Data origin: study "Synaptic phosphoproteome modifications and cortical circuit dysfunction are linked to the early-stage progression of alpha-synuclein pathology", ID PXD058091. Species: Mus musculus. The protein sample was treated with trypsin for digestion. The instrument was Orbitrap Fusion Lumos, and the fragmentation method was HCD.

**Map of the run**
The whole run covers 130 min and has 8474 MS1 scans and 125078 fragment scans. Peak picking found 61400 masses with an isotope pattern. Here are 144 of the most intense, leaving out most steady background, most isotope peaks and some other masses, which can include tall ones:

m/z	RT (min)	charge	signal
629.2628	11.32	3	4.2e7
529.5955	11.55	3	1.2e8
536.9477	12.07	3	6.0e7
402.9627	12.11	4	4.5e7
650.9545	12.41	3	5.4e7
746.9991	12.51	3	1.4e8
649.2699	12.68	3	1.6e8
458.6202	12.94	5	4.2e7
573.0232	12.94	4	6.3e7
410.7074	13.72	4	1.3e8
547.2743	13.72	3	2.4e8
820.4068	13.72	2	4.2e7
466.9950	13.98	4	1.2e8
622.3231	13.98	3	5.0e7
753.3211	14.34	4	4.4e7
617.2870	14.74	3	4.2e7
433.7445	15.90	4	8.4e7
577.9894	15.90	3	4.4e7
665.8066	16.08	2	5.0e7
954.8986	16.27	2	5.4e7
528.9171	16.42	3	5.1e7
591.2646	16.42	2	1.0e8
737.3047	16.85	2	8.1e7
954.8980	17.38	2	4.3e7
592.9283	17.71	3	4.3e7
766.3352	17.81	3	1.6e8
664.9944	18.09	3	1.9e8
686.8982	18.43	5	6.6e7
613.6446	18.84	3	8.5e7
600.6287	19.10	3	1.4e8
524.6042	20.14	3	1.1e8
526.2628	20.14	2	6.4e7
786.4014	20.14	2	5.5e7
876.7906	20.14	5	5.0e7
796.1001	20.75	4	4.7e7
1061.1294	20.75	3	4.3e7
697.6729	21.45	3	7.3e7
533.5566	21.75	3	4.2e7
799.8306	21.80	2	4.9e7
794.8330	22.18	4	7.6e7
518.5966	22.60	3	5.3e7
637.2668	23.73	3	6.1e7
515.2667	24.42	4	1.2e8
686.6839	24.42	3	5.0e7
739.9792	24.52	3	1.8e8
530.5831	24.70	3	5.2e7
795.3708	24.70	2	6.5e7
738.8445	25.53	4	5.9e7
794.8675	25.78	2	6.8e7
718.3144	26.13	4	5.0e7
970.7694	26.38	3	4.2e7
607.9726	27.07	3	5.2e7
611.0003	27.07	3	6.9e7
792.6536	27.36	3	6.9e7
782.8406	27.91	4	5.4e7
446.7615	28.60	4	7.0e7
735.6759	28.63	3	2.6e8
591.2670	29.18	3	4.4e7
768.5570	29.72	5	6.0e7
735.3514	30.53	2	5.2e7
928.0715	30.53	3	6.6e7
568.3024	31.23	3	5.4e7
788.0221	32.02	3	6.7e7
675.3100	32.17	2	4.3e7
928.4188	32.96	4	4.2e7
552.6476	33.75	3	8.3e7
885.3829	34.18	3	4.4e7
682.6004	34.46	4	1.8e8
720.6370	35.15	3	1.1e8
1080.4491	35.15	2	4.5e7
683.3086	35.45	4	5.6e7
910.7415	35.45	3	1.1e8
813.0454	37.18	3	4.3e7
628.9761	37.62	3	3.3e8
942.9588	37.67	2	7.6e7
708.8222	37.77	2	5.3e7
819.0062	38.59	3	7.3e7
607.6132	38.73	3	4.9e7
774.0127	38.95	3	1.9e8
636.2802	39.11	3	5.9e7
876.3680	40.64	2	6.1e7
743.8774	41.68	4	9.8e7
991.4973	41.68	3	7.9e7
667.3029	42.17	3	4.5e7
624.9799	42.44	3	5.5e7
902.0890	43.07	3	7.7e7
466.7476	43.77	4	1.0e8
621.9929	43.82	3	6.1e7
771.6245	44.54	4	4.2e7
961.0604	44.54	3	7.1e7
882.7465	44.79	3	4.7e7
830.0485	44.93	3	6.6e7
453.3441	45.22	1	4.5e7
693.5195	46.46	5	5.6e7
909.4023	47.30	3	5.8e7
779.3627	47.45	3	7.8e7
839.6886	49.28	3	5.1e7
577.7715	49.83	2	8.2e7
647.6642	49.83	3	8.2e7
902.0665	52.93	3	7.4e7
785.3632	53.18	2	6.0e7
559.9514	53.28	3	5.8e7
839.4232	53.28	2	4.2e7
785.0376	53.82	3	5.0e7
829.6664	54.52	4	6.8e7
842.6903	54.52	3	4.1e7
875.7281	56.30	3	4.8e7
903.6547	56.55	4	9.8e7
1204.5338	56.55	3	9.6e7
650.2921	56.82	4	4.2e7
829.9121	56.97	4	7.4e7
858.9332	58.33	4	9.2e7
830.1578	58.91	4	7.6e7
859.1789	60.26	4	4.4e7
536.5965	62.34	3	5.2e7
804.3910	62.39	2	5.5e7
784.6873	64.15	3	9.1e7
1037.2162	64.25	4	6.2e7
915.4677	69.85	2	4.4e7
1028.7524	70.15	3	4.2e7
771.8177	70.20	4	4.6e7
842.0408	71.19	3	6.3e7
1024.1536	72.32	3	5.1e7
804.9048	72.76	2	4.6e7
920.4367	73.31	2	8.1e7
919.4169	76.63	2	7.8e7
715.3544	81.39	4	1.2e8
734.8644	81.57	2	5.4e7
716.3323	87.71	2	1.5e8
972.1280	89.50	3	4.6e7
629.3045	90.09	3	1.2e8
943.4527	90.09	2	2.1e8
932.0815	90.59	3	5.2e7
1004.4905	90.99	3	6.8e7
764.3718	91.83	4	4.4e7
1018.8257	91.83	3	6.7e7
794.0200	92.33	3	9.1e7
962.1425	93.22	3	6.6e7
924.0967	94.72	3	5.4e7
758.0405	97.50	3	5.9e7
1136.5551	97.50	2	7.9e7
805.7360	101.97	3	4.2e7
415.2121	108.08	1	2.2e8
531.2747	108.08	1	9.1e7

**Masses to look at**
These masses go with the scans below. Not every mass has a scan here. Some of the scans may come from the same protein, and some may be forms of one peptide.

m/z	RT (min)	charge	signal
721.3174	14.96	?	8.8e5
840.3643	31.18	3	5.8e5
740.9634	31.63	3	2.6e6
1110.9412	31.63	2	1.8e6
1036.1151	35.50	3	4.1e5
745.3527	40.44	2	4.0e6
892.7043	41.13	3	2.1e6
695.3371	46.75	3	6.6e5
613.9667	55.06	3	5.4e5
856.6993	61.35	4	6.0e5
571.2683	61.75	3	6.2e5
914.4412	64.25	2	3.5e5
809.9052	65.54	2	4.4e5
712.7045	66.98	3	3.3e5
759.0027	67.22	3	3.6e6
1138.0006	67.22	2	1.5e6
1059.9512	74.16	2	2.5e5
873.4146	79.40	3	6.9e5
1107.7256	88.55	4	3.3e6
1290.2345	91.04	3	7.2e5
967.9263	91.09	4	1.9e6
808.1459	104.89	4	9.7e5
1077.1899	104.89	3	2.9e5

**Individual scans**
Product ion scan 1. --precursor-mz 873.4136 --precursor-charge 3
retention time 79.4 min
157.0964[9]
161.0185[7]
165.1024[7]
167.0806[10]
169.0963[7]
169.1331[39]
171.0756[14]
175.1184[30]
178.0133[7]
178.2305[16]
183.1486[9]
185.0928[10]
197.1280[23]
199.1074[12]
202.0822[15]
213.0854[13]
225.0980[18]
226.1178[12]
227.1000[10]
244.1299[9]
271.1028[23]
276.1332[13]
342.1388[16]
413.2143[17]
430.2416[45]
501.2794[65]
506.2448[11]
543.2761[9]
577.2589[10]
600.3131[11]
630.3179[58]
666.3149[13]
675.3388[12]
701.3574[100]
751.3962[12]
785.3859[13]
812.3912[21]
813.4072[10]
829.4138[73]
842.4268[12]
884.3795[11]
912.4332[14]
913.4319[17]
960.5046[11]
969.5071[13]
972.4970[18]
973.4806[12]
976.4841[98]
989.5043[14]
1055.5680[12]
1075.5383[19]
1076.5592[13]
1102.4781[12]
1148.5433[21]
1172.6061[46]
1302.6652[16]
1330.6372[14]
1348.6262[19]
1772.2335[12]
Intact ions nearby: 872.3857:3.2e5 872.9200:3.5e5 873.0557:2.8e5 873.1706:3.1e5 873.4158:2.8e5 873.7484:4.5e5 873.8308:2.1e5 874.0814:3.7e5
Peptide candidates: {"SNS(ph)APLIHGLSDSSPVFQAEAPSAR": "55%", "SNSAPLIHGLSDSS(ph)PVFQAEAPSAR": "15%", "SNSAPLIHGLS(ph)DSSPVFQAEAPSAR": "15%", "SNSAPLIHGLSDS(ph)SPVFQAEAPSAR": "5%"}
From: P2R1A-PPP2R2A-interacting phosphatase regulator 1 (Pabir1, Q9DB52)
Fragment assignments (best match): {"157.0964": "internal SP-CO", "167.0806": "internal SP-H2O", "169.0963": "internal AP", "169.1331": "internal PV-CO", "175.1184": "y1", "185.0928": "internal SP", "197.1280": "internal PV", "202.0822": "b2", "271.1028": "b3-H3PO4", "276.1332": "internal FQ", "342.1388": "b4-H3PO4", "413.2143": "y4-NH3", "430.2416": "y4", "501.2794": "y5", "630.3179": "y6", "701.3574": "y7", "812.3912": "y8-NH3", "829.4138": "y8", "976.4841": "y9", "1075.5383": "y10", "1172.6061": "y11"}

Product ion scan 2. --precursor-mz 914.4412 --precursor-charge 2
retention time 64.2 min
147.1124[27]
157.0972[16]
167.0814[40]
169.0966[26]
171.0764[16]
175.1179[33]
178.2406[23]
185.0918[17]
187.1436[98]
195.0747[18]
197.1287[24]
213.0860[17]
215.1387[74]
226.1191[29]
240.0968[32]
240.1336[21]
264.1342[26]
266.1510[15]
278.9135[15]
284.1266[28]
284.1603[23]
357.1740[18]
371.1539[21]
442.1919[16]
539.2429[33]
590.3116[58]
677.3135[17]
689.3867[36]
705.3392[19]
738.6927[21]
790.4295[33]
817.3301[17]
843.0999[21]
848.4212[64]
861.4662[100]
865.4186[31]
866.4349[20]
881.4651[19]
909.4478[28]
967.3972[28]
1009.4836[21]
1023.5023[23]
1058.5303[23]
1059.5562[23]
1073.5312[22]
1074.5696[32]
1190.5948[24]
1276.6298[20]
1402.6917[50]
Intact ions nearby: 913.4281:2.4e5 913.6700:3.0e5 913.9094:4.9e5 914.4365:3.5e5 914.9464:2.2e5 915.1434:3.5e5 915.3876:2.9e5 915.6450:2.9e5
Peptide candidates: {"TLLGS(ph)SDNVATVSNIEK": "95%"}
From: Soluble lamin-associated protein of 75 kDa (Fam169a, Q5XG69)
Fragment assignments: {"147.1124": "y1", "187.1436": "a2", "197.1287": "b2-H2O", "215.1387": "b2", "357.1740": "internal NIE", "590.3116": "y5", "689.3867": "y6", "790.4295": "y7", "861.4662": "y8", "1074.5696": "y10", "1276.6298": "y12", "1402.6917": "y14-H3PO4"}

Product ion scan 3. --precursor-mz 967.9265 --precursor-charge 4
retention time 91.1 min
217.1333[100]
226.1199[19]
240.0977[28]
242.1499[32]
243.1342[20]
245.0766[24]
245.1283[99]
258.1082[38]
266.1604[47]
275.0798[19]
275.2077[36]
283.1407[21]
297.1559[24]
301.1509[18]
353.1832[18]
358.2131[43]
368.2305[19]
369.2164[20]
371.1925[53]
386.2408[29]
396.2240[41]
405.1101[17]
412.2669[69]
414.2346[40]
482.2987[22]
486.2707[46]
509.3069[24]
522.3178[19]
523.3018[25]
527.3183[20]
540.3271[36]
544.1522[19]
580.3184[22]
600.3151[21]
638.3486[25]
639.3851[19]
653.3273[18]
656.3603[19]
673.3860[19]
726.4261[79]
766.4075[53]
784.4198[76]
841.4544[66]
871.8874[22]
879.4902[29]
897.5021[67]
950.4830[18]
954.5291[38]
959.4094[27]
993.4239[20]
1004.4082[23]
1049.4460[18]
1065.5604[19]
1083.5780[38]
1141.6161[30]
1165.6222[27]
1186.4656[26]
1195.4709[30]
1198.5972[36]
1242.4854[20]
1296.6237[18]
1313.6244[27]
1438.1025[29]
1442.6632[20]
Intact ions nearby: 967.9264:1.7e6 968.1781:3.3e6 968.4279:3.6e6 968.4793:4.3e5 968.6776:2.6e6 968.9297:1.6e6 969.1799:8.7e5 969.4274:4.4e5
Peptide candidates: {"LGGSVLEQIPFLQNC(cam)EDEDS(ph)DEDDELDSVQHKK": "99%"}
From: Striatin-4 (Strn4, P58404)
Fragment assignments: {"217.1333": "internal PF-CO", "240.0977": "internal EQ-H2O", "242.1499": "internal QI", "243.1342": "internal LE", "245.0766": "internal ED", "245.1283": "internal PF", "258.1082": "internal EQ", "266.1604": "internal HK", "275.0798": "internal NC(cam)", "275.2077": "y2", "297.1559": "b4-H2O", "301.1509": "internal GGSV", "353.1832": "internal LEQ-H2O", "358.2131": "internal IPF", "371.1925": "internal LEQ", "386.2408": "a5", "396.2240": "b5-H2O", "405.1101": "internal C(cam)ED", "412.2669": "y3", "414.2346": "b5", "486.2707": "internal QIPF", "509.3069": "b6-H2O", "522.3178": "y4-H2O", "523.3018": "y4-NH3", "527.3183": "b6", "540.3271": "y4", "600.3151": "internal PFLQN", "638.3486": "b7-H2O", "639.3851": "y5", "656.3603": "b7", "726.4261": "y6", "766.4075": "b8-H2O", "784.4198": "b8", "841.4544": "y7", "879.4902": "b9-H2O", "897.5021": "b9", "954.5291": "y8", "993.4239": "y17-H3PO4++", "1065.5604": "y9-H2O", "1083.5780": "y9", "1141.6161": "b11", "1198.5972": "y10", "1313.6244": "y11", "1442.6632": "y12"}

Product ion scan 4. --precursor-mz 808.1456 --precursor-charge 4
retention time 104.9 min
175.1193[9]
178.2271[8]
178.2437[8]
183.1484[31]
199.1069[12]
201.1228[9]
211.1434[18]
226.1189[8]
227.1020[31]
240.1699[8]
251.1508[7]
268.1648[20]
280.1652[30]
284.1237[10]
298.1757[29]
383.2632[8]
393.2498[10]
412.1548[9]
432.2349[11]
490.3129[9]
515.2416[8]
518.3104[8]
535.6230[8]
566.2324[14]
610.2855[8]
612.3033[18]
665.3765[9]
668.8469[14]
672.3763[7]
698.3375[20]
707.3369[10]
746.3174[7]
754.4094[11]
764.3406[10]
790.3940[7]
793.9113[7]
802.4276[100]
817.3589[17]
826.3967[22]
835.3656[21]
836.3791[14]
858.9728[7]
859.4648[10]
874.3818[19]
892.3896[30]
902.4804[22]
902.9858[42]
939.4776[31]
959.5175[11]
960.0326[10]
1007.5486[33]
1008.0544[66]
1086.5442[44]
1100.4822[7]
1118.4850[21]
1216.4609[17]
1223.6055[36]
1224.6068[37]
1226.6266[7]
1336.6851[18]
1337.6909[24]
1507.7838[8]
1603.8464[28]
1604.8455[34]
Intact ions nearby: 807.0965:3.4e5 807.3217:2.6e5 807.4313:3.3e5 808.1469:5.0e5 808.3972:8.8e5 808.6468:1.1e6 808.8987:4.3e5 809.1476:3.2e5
Peptide candidates: {"GGGGGGS(ph)PGPTAGPEPLSLPGILHFIQHEWAR": "95%"}
From: Striatin-4 (Strn4, P58404)
Fragment assignments: {"175.1193": "y1", "183.1484": "internal PL-CO", "199.1069": "internal PT", "201.1228": "internal LS", "211.1434": "internal PL", "226.1189": "internal AGP", "227.1020": "internal PE", "251.1508": "internal LH", "268.1648": "internal LPG", "280.1652": "internal PLS-H2O", "284.1237": "internal GPE", "298.1757": "internal PLS", "412.1548": "b7-H3PO4", "432.2349": "y3", "518.3104": "internal PGILH", "566.2324": "b9-H3PO4", "612.3033": "y9++", "665.3765": "internal PGILHF", "668.8469": "y10++", "698.3375": "y5", "764.3406": "b11-H3PO4", "793.9113": "y13-NH3++", "802.4276": "y13++", "826.3967": "y6", "835.3656": "b12-H3PO4", "858.9728": "y14++", "892.3896": "b13-H3PO4", "902.4804": "y15++", "902.9858": "y15++ M+1", "939.4776": "y7", "1007.5486": "y17++", "1008.0544": "y17++ M+1", "1086.5442": "y8", "1118.4850": "b15-H3PO4", "1216.4609": "b15", "1223.6055": "y9", "1224.6068": "y9 M+1", "1226.6266": "y22-NH3++", "1336.6851": "y10", "1337.6909": "y10 M+1", "1603.8464": "y13", "1604.8455": "y13 M+1"}

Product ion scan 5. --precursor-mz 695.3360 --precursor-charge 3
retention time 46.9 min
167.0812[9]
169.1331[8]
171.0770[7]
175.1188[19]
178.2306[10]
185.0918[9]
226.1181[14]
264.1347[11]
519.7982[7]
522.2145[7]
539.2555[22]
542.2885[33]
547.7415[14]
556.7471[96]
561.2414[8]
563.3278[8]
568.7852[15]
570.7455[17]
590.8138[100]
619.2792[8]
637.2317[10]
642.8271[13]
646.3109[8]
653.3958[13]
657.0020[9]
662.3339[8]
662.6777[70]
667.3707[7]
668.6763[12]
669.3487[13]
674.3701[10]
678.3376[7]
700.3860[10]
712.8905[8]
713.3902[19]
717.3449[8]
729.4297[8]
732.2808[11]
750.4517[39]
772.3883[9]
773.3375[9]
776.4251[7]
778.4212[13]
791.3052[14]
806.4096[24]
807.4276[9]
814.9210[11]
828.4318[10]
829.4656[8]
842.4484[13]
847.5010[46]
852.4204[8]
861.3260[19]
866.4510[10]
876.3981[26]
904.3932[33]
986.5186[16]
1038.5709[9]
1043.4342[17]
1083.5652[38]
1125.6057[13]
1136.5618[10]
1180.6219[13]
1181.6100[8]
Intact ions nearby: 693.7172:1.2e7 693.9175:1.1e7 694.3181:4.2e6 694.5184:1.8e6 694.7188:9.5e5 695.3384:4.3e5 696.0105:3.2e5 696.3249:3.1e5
Peptide candidates: {"TPRDS(ph)PGIPPSAGAHQLFR": "60%", "T(ph)PRDSPGIPPSAGAHQLFR": "30%"}
From: Ribosomal protein S6 kinase alpha-1 (Rps6ka1, P18653)
Fragment assignments (best match): {"175.1188": "y1", "539.2555": "b5-H3PO4", "542.2885": "y10++", "563.3278": "y4", "590.8138": "y11++", "637.2317": "b5", "662.6777": "prec-H3PO4+++", "700.3860": "y5", "791.3052": "b7", "806.4096": "b8-H3PO4", "876.3981": "a8", "904.3932": "b8", "986.5186": "y9", "1083.5652": "y10", "1180.6219": "y11"}

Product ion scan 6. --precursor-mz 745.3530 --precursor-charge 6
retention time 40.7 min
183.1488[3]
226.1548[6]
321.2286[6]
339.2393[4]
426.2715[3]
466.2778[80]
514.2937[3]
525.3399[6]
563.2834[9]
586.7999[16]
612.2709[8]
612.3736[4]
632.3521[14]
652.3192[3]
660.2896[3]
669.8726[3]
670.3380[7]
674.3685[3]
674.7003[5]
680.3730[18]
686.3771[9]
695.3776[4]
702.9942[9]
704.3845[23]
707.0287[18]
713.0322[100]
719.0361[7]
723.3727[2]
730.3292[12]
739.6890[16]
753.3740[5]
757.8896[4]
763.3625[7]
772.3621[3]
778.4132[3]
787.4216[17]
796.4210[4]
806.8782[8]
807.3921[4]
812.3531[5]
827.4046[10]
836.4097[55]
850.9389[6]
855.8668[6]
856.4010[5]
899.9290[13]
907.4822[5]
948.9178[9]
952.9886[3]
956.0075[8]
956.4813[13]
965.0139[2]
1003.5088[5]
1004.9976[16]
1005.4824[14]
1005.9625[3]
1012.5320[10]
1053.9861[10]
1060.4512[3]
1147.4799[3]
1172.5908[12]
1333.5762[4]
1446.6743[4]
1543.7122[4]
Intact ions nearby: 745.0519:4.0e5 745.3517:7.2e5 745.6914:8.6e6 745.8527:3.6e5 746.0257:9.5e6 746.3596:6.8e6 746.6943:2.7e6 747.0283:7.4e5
Peptide candidates: no confident match

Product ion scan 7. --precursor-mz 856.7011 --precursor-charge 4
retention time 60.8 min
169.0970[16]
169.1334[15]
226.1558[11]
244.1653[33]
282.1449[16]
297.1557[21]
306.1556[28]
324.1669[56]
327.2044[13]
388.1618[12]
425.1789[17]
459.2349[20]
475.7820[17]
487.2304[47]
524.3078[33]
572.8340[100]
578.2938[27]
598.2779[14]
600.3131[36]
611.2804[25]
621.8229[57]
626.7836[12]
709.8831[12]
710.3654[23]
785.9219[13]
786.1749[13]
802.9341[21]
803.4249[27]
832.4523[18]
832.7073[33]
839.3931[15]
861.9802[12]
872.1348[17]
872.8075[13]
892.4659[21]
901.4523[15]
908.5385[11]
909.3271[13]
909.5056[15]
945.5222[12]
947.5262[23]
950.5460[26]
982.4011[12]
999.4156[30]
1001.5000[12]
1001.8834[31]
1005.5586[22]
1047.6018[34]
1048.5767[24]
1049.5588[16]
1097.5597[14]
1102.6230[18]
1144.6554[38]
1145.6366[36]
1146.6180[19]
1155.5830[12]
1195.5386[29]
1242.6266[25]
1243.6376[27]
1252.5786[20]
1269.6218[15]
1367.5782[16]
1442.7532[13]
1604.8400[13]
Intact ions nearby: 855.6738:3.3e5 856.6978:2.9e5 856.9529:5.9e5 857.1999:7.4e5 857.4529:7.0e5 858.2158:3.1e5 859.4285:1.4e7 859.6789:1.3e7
Peptide candidates: {"VSHYIINSSGPRPPVPPSPAQPPPGVS(ph)PSRLR": "85%"}
From: Adapter molecule crk (Crk, Q64010)
Fragment assignments: {"169.0970": "b2-H2O", "282.1449": "internal PPS", "297.1557": "internal PAQ", "306.1556": "b3-H2O", "324.1669": "b3", "388.1618": "internal SHY", "459.2349": "a4", "475.7820": "y9-H3PO4++", "487.2304": "b4", "524.3078": "y10-H3PO4++", "572.8340": "y11-H3PO4++", "578.2938": "b11++", "600.3131": "b5", "621.8229": "y11++", "802.9341": "b15++", "901.4523": "y17-H2O++", "950.5460": "y9-H3PO4", "1001.5000": "b9", "1047.6018": "y10-H3PO4", "1144.6554": "y11-H3PO4", "1155.5830": "b11", "1242.6266": "y11", "1243.6376": "y11 M+1", "1604.8400": "b15"}

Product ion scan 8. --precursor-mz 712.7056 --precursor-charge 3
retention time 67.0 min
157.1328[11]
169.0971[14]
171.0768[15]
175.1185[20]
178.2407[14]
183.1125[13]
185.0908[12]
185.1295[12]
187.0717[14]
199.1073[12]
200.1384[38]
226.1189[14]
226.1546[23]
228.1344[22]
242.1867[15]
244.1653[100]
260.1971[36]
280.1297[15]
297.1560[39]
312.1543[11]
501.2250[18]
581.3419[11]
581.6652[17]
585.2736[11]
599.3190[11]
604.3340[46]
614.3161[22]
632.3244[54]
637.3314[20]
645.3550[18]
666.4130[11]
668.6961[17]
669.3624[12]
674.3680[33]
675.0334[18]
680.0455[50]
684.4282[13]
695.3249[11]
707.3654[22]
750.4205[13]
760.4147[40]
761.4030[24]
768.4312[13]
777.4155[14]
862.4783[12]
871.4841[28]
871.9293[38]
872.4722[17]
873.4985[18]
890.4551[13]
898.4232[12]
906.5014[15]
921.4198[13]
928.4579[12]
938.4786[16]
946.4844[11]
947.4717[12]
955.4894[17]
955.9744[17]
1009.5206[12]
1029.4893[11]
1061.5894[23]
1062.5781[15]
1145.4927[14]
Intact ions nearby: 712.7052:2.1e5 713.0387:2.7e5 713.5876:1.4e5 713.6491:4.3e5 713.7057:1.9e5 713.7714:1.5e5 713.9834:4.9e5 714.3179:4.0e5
Peptide candidates: {"NLS(ph)PDKINLSTLKGEGELK": "98%"}
From: Bridge-like lipid transfer protein family member 3B (Bltp3b, A2RSJ4)
Fragment assignments: {"200.1384": "a2", "228.1344": "b2", "242.1867": "y2-H2O", "260.1971": "y2", "297.1560": "b3-H3PO4", "614.3161": "y6-H2O", "632.3244": "y6", "637.3314": "b6-H3PO4", "680.0455": "prec-H3PO4+++", "750.4205": "b7-H3PO4", "760.4147": "y7", "862.4783": "y16-H2O++", "871.4841": "y16++", "873.4985": "y8", "946.4844": "y17-NH3++", "1061.5894": "y10"}

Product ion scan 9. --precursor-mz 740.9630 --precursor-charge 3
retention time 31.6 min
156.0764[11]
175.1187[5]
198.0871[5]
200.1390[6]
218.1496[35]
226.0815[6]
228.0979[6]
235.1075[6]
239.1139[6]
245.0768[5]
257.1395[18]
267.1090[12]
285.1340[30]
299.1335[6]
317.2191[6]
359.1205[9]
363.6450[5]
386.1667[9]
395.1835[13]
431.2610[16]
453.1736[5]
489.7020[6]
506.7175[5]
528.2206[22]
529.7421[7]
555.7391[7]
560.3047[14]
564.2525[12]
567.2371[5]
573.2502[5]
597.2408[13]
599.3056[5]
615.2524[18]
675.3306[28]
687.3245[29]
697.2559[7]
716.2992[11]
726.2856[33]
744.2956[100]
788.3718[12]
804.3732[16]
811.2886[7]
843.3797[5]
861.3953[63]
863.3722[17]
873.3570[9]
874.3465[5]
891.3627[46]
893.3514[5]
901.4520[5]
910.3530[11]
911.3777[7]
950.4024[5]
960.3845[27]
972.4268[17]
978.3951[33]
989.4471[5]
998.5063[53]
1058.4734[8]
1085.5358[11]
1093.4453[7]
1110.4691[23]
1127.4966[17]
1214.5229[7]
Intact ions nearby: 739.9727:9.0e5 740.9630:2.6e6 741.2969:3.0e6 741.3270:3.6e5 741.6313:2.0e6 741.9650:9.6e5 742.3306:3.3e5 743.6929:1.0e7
Peptide candidates: {"HFQDSEFSSS(ph)QGEDENVAK": "90%", "HFQDSEFSS(ph)SQGEDENVAK": "5%"}
From: Soluble lamin-associated protein of 75 kDa (Fam169a, Q5XG69)
Fragment assignments (best match): {"200.1390": "y2-H2O", "218.1496": "y2", "235.1075": "internal FS", "245.0768": "internal ED", "257.1395": "a2", "285.1340": "b2", "317.2191": "y3", "359.1205": "internal DEN", "363.6450": "b6-H2O++", "395.1835": "b3-H2O", "431.2610": "y4", "489.7020": "b8++", "528.2206": "b4", "529.7421": "y10-H3PO4++", "560.3047": "y5", "597.2408": "b5-H2O", "615.2524": "b5", "675.3306": "y6", "716.2992": "a6", "726.2856": "b6-H2O", "744.2956": "b6", "804.3732": "y7", "843.3797": "y8-H2O", "861.3953": "y8", "863.3722": "a7", "873.3570": "b7-H2O", "891.3627": "b7", "950.4024": "a8", "960.3845": "b8-H2O", "972.4268": "y9-NH3", "978.3951": "b8", "989.4471": "y9", "1058.4734": "y10-H3PO4"}

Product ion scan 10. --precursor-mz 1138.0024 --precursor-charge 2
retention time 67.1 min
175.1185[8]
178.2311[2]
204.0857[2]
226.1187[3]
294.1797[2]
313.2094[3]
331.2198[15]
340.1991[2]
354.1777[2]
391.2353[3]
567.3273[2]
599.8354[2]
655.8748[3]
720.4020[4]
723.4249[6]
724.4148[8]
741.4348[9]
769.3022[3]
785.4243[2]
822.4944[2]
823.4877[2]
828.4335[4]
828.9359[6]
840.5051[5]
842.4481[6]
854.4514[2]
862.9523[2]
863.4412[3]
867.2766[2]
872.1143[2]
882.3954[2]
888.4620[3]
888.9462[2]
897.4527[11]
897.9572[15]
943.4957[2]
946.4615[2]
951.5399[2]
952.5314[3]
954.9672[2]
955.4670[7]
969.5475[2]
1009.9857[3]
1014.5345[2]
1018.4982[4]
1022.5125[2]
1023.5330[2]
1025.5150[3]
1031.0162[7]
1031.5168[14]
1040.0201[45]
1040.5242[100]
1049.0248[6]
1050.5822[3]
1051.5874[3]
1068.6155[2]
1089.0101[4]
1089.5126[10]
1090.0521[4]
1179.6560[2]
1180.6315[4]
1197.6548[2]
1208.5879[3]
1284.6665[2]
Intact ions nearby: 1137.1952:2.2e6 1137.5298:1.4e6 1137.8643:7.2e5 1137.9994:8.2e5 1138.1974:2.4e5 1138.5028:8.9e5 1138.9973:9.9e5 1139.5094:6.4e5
Peptide candidates: {"AVDS(ph)S(ph)SEEIEVEVPVVDRR": "90%", "AVDS(ph)SS(ph)EEIEVEVPVVDRR": "5%"}
From: Soluble lamin-associated protein of 75 kDa (Fam169a, Q5XG69)
Fragment assignments (best match): {"175.1185": "y1", "313.2094": "y2-H2O", "331.2198": "y2", "567.3273": "internal PVVDR", "655.8748": "y11++", "720.4020": "y12++", "723.4249": "y6-H2O", "724.4148": "y6-NH3", "741.4348": "y6", "822.4944": "y7-H2O", "828.4335": "y14++", "828.9359": "y14++ M+1", "840.5051": "y7", "862.9523": "y15-H3PO4++", "867.2766": "b8-H3PO4", "951.5399": "y8-H2O", "969.5475": "y8", "1051.5874": "y9-NH3", "1068.6155": "y9", "1089.0101": "prec-H3PO4++", "1179.6560": "y10-H2O", "1180.6315": "y10-NH3", "1197.6548": "y10"}

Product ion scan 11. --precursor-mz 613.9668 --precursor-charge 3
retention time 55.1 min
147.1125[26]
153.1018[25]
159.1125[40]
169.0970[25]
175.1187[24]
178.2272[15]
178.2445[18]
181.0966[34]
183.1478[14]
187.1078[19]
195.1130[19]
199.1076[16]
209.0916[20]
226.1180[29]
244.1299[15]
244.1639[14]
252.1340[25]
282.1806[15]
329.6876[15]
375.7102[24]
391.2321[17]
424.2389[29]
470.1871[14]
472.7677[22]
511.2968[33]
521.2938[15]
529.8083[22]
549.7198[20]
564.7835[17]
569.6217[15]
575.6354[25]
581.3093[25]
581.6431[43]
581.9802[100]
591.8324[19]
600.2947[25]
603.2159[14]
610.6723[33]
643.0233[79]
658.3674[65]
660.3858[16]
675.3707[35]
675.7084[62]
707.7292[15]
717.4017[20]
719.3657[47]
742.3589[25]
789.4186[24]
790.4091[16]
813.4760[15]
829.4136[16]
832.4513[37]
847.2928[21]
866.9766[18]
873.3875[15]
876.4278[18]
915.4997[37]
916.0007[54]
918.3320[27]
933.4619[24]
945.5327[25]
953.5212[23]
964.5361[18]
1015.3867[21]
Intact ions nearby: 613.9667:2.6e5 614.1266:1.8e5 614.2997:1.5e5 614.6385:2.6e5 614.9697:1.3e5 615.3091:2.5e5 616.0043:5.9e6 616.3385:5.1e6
Peptide candidates: {"KIQQLS(ph)EGSMFGHGLK": "90%"}
From: Transmembrane and coiled-coil domains protein 2 (Tmcc2, Q80W04)
Fragment assignments: {"147.1125": "y1", "159.1125": "y3++", "329.6876": "y6++", "511.2968": "y5", "581.3093": "prec-H3PO4+++", "581.6431": "prec-H3PO4+++ M+1", "658.3674": "y6", "933.4619": "y9"}

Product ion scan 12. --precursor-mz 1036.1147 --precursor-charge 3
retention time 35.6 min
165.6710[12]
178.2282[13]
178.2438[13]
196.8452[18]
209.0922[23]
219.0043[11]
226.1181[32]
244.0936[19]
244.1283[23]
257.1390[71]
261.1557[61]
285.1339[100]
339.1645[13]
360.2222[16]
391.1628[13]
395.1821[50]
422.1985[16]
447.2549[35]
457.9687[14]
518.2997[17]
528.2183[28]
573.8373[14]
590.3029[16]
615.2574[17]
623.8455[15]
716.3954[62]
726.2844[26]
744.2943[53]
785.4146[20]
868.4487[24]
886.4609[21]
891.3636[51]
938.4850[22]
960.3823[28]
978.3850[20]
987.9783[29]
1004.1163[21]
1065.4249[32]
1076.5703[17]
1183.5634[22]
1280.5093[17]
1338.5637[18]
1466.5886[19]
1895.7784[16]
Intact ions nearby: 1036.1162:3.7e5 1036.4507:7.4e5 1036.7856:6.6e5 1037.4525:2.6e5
Against scan 9, the neutral mass is about 885.46 Da heavier. The peaks in common include that scan's b2, b4, b5, b6, b7 and b8.
Peptide candidates: {"HFQDSEFSSSQGEDENVAKTS(ph)PTASVNK": "98%"}
From: Soluble lamin-associated protein of 75 kDa (Fam169a, Q5XG69)
Fragment assignments: {"244.0936": "internal QD", "244.1283": "y2-NH3", "257.1390": "a2", "261.1557": "y2", "285.1339": "b2", "360.2222": "y3", "391.1628": "internal FQD", "395.1821": "b3-H2O", "447.2549": "y4", "518.2997": "y5", "528.2183": "b4", "615.2574": "b5", "716.3954": "y7", "726.2844": "b6-H2O", "744.2943": "b6", "785.4146": "y8-H3PO4", "886.4609": "y9-H3PO4", "891.3636": "b7", "960.3823": "b8-H2O", "978.3850": "b8", "1065.4249": "b9", "1183.5634": "y11", "1280.5093": "b11", "1338.5637": "y25-H2O++", "1466.5886": "b13"}

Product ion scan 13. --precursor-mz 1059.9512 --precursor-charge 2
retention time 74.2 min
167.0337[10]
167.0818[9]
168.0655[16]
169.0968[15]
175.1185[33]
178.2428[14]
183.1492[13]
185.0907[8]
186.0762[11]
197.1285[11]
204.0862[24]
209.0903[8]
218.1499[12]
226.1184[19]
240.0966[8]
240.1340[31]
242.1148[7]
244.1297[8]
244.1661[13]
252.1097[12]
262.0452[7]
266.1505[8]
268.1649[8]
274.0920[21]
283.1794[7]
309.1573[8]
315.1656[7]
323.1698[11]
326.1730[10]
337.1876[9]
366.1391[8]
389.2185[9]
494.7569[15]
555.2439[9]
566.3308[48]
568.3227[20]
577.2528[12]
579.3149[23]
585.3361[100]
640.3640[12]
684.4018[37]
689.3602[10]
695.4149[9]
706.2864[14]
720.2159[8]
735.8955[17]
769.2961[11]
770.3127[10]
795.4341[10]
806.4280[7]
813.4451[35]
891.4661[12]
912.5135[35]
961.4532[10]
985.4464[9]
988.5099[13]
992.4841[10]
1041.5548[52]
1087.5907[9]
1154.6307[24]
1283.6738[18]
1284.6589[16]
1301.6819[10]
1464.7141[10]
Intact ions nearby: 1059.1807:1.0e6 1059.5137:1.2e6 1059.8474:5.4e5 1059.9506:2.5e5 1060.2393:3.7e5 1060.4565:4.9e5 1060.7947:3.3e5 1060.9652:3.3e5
Peptide candidates: {"AVDS(ph)S(ph)SEEIEVEVPVVDR": "40%", "AVDSS(ph)S(ph)EEIEVEVPVVDR": "30%", "AVDS(ph)SS(ph)EEIEVEVPVVDR": "25%"}
From: Soluble lamin-associated protein of 75 kDa (Fam169a, Q5XG69)
Fragment assignments (best match): {"175.1185": "y1", "326.1730": "internal EVP", "585.3361": "y5", "684.4018": "y6", "795.4341": "y7-H2O", "813.4451": "y7", "912.5135": "y8", "1041.5548": "y9", "1154.6307": "y10", "1283.6738": "y11"}

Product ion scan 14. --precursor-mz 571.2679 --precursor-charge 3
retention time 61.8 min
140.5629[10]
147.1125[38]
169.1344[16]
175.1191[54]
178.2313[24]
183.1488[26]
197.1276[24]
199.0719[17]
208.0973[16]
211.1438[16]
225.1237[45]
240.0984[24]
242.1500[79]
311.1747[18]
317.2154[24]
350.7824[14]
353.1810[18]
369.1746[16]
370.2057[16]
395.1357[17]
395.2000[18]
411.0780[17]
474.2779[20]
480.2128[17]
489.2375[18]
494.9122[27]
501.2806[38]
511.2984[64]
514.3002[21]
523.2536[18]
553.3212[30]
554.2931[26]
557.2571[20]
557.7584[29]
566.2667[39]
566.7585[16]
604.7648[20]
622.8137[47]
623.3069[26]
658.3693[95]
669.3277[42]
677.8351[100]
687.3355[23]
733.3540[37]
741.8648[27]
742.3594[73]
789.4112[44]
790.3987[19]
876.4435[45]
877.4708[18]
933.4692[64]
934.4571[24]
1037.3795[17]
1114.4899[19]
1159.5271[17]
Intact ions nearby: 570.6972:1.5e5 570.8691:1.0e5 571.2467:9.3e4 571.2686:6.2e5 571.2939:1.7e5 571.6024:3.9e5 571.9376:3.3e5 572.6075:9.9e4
Relative to scan 11, this peptide measures about 128.10 Da lighter. Recurring here: scan 11's y1, y5, y6 and y9.
Peptide candidates: {"IQQLS(ph)EGSMFGHGLK": "99%"}
From: Transmembrane and coiled-coil domains protein 2 (Tmcc2, Q80W04)
Fragment assignments: {"147.1125": "y1", "225.1237": "b2-NH3", "242.1500": "b2", "317.2154": "y3", "353.1810": "b3-NH3", "370.2057": "b3", "395.2000": "y7++", "511.2984": "y5", "566.2667": "y11-H3PO4++", "622.8137": "y12-H3PO4++", "658.3693": "y6", "789.4112": "y7", "876.4435": "y8", "933.4692": "y9"}

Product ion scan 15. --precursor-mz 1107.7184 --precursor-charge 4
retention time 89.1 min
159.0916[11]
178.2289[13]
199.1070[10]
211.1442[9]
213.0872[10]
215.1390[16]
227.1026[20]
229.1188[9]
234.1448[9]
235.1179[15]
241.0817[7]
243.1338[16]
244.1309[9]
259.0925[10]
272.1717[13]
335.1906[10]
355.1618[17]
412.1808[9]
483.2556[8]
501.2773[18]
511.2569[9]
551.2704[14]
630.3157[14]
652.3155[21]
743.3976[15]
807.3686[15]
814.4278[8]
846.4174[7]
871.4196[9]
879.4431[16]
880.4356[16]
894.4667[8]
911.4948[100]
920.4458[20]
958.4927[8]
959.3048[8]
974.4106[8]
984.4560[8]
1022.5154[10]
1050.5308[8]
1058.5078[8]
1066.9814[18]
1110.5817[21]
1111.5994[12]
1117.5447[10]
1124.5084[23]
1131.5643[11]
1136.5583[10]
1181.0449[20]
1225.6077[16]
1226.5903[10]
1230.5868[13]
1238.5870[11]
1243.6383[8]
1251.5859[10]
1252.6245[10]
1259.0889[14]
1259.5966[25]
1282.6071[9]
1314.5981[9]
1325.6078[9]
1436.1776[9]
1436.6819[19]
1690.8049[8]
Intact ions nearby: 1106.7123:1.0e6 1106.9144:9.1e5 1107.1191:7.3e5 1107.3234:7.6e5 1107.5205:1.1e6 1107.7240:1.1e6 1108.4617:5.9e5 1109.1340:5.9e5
Peptide candidates: {"TSES(ph)S(ph)EEFLEEEPEQGVIDFEDESGDKDAQPALETQPR": "25%", "TS(ph)ESS(ph)EEFLEEEPEQGVIDFEDESGDKDAQPALETQPR": "20%", "TS(ph)ES(ph)SEEFLEEEPEQGVIDFEDESGDKDAQPALETQPR": "20%", "T(ph)S(ph)ESSEEFLEEEPEQGVIDFEDESGDKDAQPALETQPR": "10%"}
From: Soluble lamin-associated protein of 75 kDa (Fam169a, Q5XG69), if the peptide is right
Fragment assignments (best match): {"199.1070": "internal EP-CO", "215.1390": "internal LE-CO", "227.1026": "internal EP", "229.1188": "internal ID", "241.0817": "internal EE-H2O", "243.1338": "internal LE", "244.1309": "internal DK", "259.0925": "internal EE", "272.1717": "y2", "355.1618": "internal PEQ", "412.1808": "internal PEQG", "501.2773": "y4", "630.3157": "y5", "743.3976": "y6", "814.4278": "y7", "871.4196": "y16++", "894.4667": "y8-NH3", "911.4948": "y8", "959.3048": "b8-H3PO4", "984.4560": "y18-H2O++", "1022.5154": "y9-NH3", "1066.9814": "y19++", "1110.5817": "y10", "1124.5084": "y20++", "1181.0449": "y21++", "1225.6077": "y11", "1230.5868": "y22++", "1259.0889": "y23++", "1259.5966": "y23++ M+1", "1314.5981": "y24-NH3++", "1436.1776": "y26++", "1436.6819": "y26++ M+1"}

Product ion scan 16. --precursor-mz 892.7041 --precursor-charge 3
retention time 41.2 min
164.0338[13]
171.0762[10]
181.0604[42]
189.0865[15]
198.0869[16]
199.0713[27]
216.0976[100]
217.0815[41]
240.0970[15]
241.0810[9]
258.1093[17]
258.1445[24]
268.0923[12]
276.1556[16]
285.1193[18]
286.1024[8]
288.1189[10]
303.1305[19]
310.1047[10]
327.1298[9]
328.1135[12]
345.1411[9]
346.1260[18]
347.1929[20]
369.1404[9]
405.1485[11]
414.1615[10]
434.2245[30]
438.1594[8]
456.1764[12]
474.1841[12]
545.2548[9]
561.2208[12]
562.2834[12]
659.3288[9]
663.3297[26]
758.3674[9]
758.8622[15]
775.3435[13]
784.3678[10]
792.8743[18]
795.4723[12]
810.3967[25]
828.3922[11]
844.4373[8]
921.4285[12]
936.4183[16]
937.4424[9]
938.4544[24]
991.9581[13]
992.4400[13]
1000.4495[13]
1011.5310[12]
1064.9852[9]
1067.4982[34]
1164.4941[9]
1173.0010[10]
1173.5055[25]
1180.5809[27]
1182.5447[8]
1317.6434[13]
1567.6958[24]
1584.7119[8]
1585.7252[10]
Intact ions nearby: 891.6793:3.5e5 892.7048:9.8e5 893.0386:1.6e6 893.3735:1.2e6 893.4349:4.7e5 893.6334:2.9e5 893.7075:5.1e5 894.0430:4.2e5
Peptide candidates: {"SQSEEQSEASS(ph)EHLEQFTQSAEK": "50%", "SQSEEQSEAS(ph)SEHLEQFTQSAEK": "30%", "SQSEEQS(ph)EASSEHLEQFTQSAEK": "20%"}
From: Soluble lamin-associated protein of 75 kDa (Fam169a, Q5XG69)
Fragment assignments (best match): {"189.0865": "internal SE-CO", "198.0869": "b2-H2O", "199.0713": "b2-NH3", "216.0976": "b2", "217.0815": "internal SE", "240.0970": "internal EQ-H2O", "258.1093": "internal EQ", "258.1445": "y2-H2O", "276.1556": "y2", "285.1193": "b3-H2O", "286.1024": "b3-NH3", "288.1189": "internal SEA", "303.1305": "b3", "327.1298": "internal QSE-H2O", "328.1135": "internal SEE-H2O", "345.1411": "internal QSE", "346.1260": "internal SEE", "347.1929": "y3", "414.1615": "b4-H2O", "434.2245": "y4", "474.1841": "internal QSEE", "545.2548": "y5-NH3", "561.2208": "b5", "562.2834": "y5", "659.3288": "y11++", "663.3297": "y6", "810.3967": "y7", "921.4285": "y8-NH3", "938.4544": "y8", "1067.4982": "y9", "1180.5809": "y10", "1317.6434": "y11"}

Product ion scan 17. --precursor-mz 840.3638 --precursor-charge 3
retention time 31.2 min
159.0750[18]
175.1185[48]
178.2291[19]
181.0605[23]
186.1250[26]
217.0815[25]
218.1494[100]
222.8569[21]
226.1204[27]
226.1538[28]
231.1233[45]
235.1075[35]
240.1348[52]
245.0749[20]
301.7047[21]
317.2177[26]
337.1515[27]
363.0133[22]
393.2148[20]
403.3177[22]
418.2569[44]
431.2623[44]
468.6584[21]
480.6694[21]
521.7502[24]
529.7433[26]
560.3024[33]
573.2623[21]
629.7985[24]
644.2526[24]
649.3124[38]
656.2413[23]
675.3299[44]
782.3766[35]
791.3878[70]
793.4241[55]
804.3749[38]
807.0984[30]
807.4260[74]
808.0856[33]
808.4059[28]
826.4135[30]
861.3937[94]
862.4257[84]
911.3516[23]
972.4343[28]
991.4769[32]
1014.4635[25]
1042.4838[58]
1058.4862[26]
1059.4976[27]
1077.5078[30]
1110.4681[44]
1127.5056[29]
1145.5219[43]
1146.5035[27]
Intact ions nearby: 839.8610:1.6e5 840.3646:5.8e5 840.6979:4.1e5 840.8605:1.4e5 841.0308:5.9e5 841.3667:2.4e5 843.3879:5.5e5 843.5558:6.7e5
Peptide candidates: {"IGKHFQDSEFSSS(ph)QGEDENVAK": "45%", "IGKHFQDSEFS(ph)SSQGEDENVAK": "35%", "IGKHFQDSEFSS(ph)SQGEDENVAK": "15%"}
From: Soluble lamin-associated protein of 75 kDa (Fam169a, Q5XG69)
Fragment assignments (best match): {"218.1494": "y2", "317.2177": "y3", "418.2569": "b4-H2O", "431.2623": "y4", "521.7502": "b9++", "529.7433": "y10-H3PO4++", "560.3024": "y5", "629.7985": "b11-H2O++", "675.3299": "y6", "804.3749": "y7", "808.4059": "b7-H2O", "826.4135": "b7", "861.3937": "y8", "1042.4838": "b9"}

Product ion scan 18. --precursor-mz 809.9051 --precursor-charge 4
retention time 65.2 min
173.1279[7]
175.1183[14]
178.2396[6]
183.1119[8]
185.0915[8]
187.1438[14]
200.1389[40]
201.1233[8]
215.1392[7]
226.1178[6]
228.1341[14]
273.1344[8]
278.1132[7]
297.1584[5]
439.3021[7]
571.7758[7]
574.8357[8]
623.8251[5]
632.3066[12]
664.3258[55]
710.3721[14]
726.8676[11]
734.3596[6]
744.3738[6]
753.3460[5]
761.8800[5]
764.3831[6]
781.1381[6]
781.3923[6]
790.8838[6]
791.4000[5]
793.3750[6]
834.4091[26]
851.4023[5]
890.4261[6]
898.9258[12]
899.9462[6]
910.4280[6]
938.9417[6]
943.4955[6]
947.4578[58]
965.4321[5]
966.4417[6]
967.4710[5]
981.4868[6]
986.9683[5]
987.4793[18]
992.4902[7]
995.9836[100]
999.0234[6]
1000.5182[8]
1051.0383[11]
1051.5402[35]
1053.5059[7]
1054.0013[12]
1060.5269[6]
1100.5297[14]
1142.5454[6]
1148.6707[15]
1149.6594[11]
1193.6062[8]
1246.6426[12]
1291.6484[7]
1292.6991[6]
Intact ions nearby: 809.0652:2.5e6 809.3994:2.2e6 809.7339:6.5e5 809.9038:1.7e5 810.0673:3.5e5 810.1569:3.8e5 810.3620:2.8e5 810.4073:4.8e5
Peptide candidates: {"KKLS(ph)PPSISIDPPESQGPRPPC(cam)SPGVC(cam)LR": "75%", "KKLSPPS(ph)ISIDPPESQGPRPPC(cam)SPGVC(cam)LR": "10%"}
From: Voltage-dependent T-type calcium channel subunit alpha (Cacna1g, Q5SUF7)
Fragment assignments (best match): {"173.1279": "internal SI-CO", "175.1183": "y1", "183.1119": "internal SI-H2O", "185.0915": "internal PS", "201.1233": "internal SI", "439.3021": "b4-H3PO4", "571.7758": "y10++", "574.8357": "b11-H3PO4++", "623.8251": "b11++", "664.3258": "y18+++", "726.8676": "y13++", "834.4091": "y15++", "890.4261": "y16-NH3++", "898.9258": "y16++", "938.9417": "y17-NH3++", "947.4578": "y17++", "986.9683": "y18-H2O++", "987.4793": "y18-NH3++", "995.9836": "y18++", "1000.5182": "b9-H2O", "1053.5059": "y19++", "1054.0013": "y19++ M+1", "1142.5454": "y10", "1148.6707": "b11-H3PO4", "1246.6426": "b11"}

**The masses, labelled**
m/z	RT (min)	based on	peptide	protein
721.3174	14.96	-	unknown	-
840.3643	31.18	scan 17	IGKHFQDSEFSSS(ph)QGEDENVAK (site uncertain)	Fam169a
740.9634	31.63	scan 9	HFQDSEFSSS(ph)QGEDENVAK (site uncertain)	Fam169a
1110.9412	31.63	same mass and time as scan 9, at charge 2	HFQDSEFSSS(ph)QGEDENVAK (site uncertain)	Fam169a
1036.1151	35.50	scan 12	HFQDSEFSSSQGEDENVAKTS(ph)PTASVNK	Fam169a
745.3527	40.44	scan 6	unknown	-
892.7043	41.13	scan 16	SQSEEQSEASS(ph)EHLEQFTQSAEK (site uncertain)	Fam169a
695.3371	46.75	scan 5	TPRDS(ph)PGIPPSAGAHQLFR (site uncertain)	Rps6ka1
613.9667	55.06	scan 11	KIQQLS(ph)EGSMFGHGLK	Tmcc2
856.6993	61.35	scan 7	VSHYIINSSGPRPPVPPSPAQPPPGVS(ph)PSRLR	Crk
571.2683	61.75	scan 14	IQQLS(ph)EGSMFGHGLK	Tmcc2
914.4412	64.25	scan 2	TLLGS(ph)SDNVATVSNIEK	Fam169a
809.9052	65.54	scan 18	KKLS(ph)PPSISIDPPESQGPRPPC(cam)SPGVC(cam)LR (site uncertain)	Cacna1g
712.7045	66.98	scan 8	NLS(ph)PDKINLSTLKGEGELK	Bltp3b
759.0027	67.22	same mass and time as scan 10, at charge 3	AVDS(ph)S(ph)SEEIEVEVPVVDRR (site uncertain)	Fam169a
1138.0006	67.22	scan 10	AVDS(ph)S(ph)SEEIEVEVPVVDRR (site uncertain)	Fam169a
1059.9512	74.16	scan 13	AVDS(ph)S(ph)SEEIEVEVPVVDR (site uncertain)	Fam169a
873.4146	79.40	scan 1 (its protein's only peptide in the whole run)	SNS(ph)APLIHGLSDSSPVFQAEAPSAR (site uncertain)	Pabir1 (rests on one peptide)
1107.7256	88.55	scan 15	TSES(ph)S(ph)EEFLEEEPEQGVIDFEDESGDKDAQPALETQPR (only a guess)	Fam169a, if the peptide is right
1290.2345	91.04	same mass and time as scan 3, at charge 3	LGGSVLEQIPFLQNC(cam)EDEDS(ph)DEDDELDSVQHKK	Strn4
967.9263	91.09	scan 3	LGGSVLEQIPFLQNC(cam)EDEDS(ph)DEDDELDSVQHKK	Strn4
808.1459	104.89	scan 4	GGGGGGS(ph)PGPTAGPEPLSLPGILHFIQHEWAR	Strn4
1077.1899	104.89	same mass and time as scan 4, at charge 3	GGGGGGS(ph)PGPTAGPEPLSLPGILHFIQHEWAR	Strn4

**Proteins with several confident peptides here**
- Scans 2, 9, 10, 12, 13, 16 and 17: 7 peptides of Soluble lamin-associated protein of 75 kDa (Fam169a, Q5XG69). These scans cover residues 336-366, 519-535 and 604-645 of its 665 residues. Scan 15 may belong here too.
- Scans 3 and 4: 2 peptides of Striatin-4 (Strn4, P58404). These scans cover residues 47-78 and 257-289 of its 760 residues.
- Scans 11 and 14: 2 peptides of Transmembrane and coiled-coil domains protein 2 (Tmcc2, Q80W04). These scans cover residues 70-85 of its 706 residues.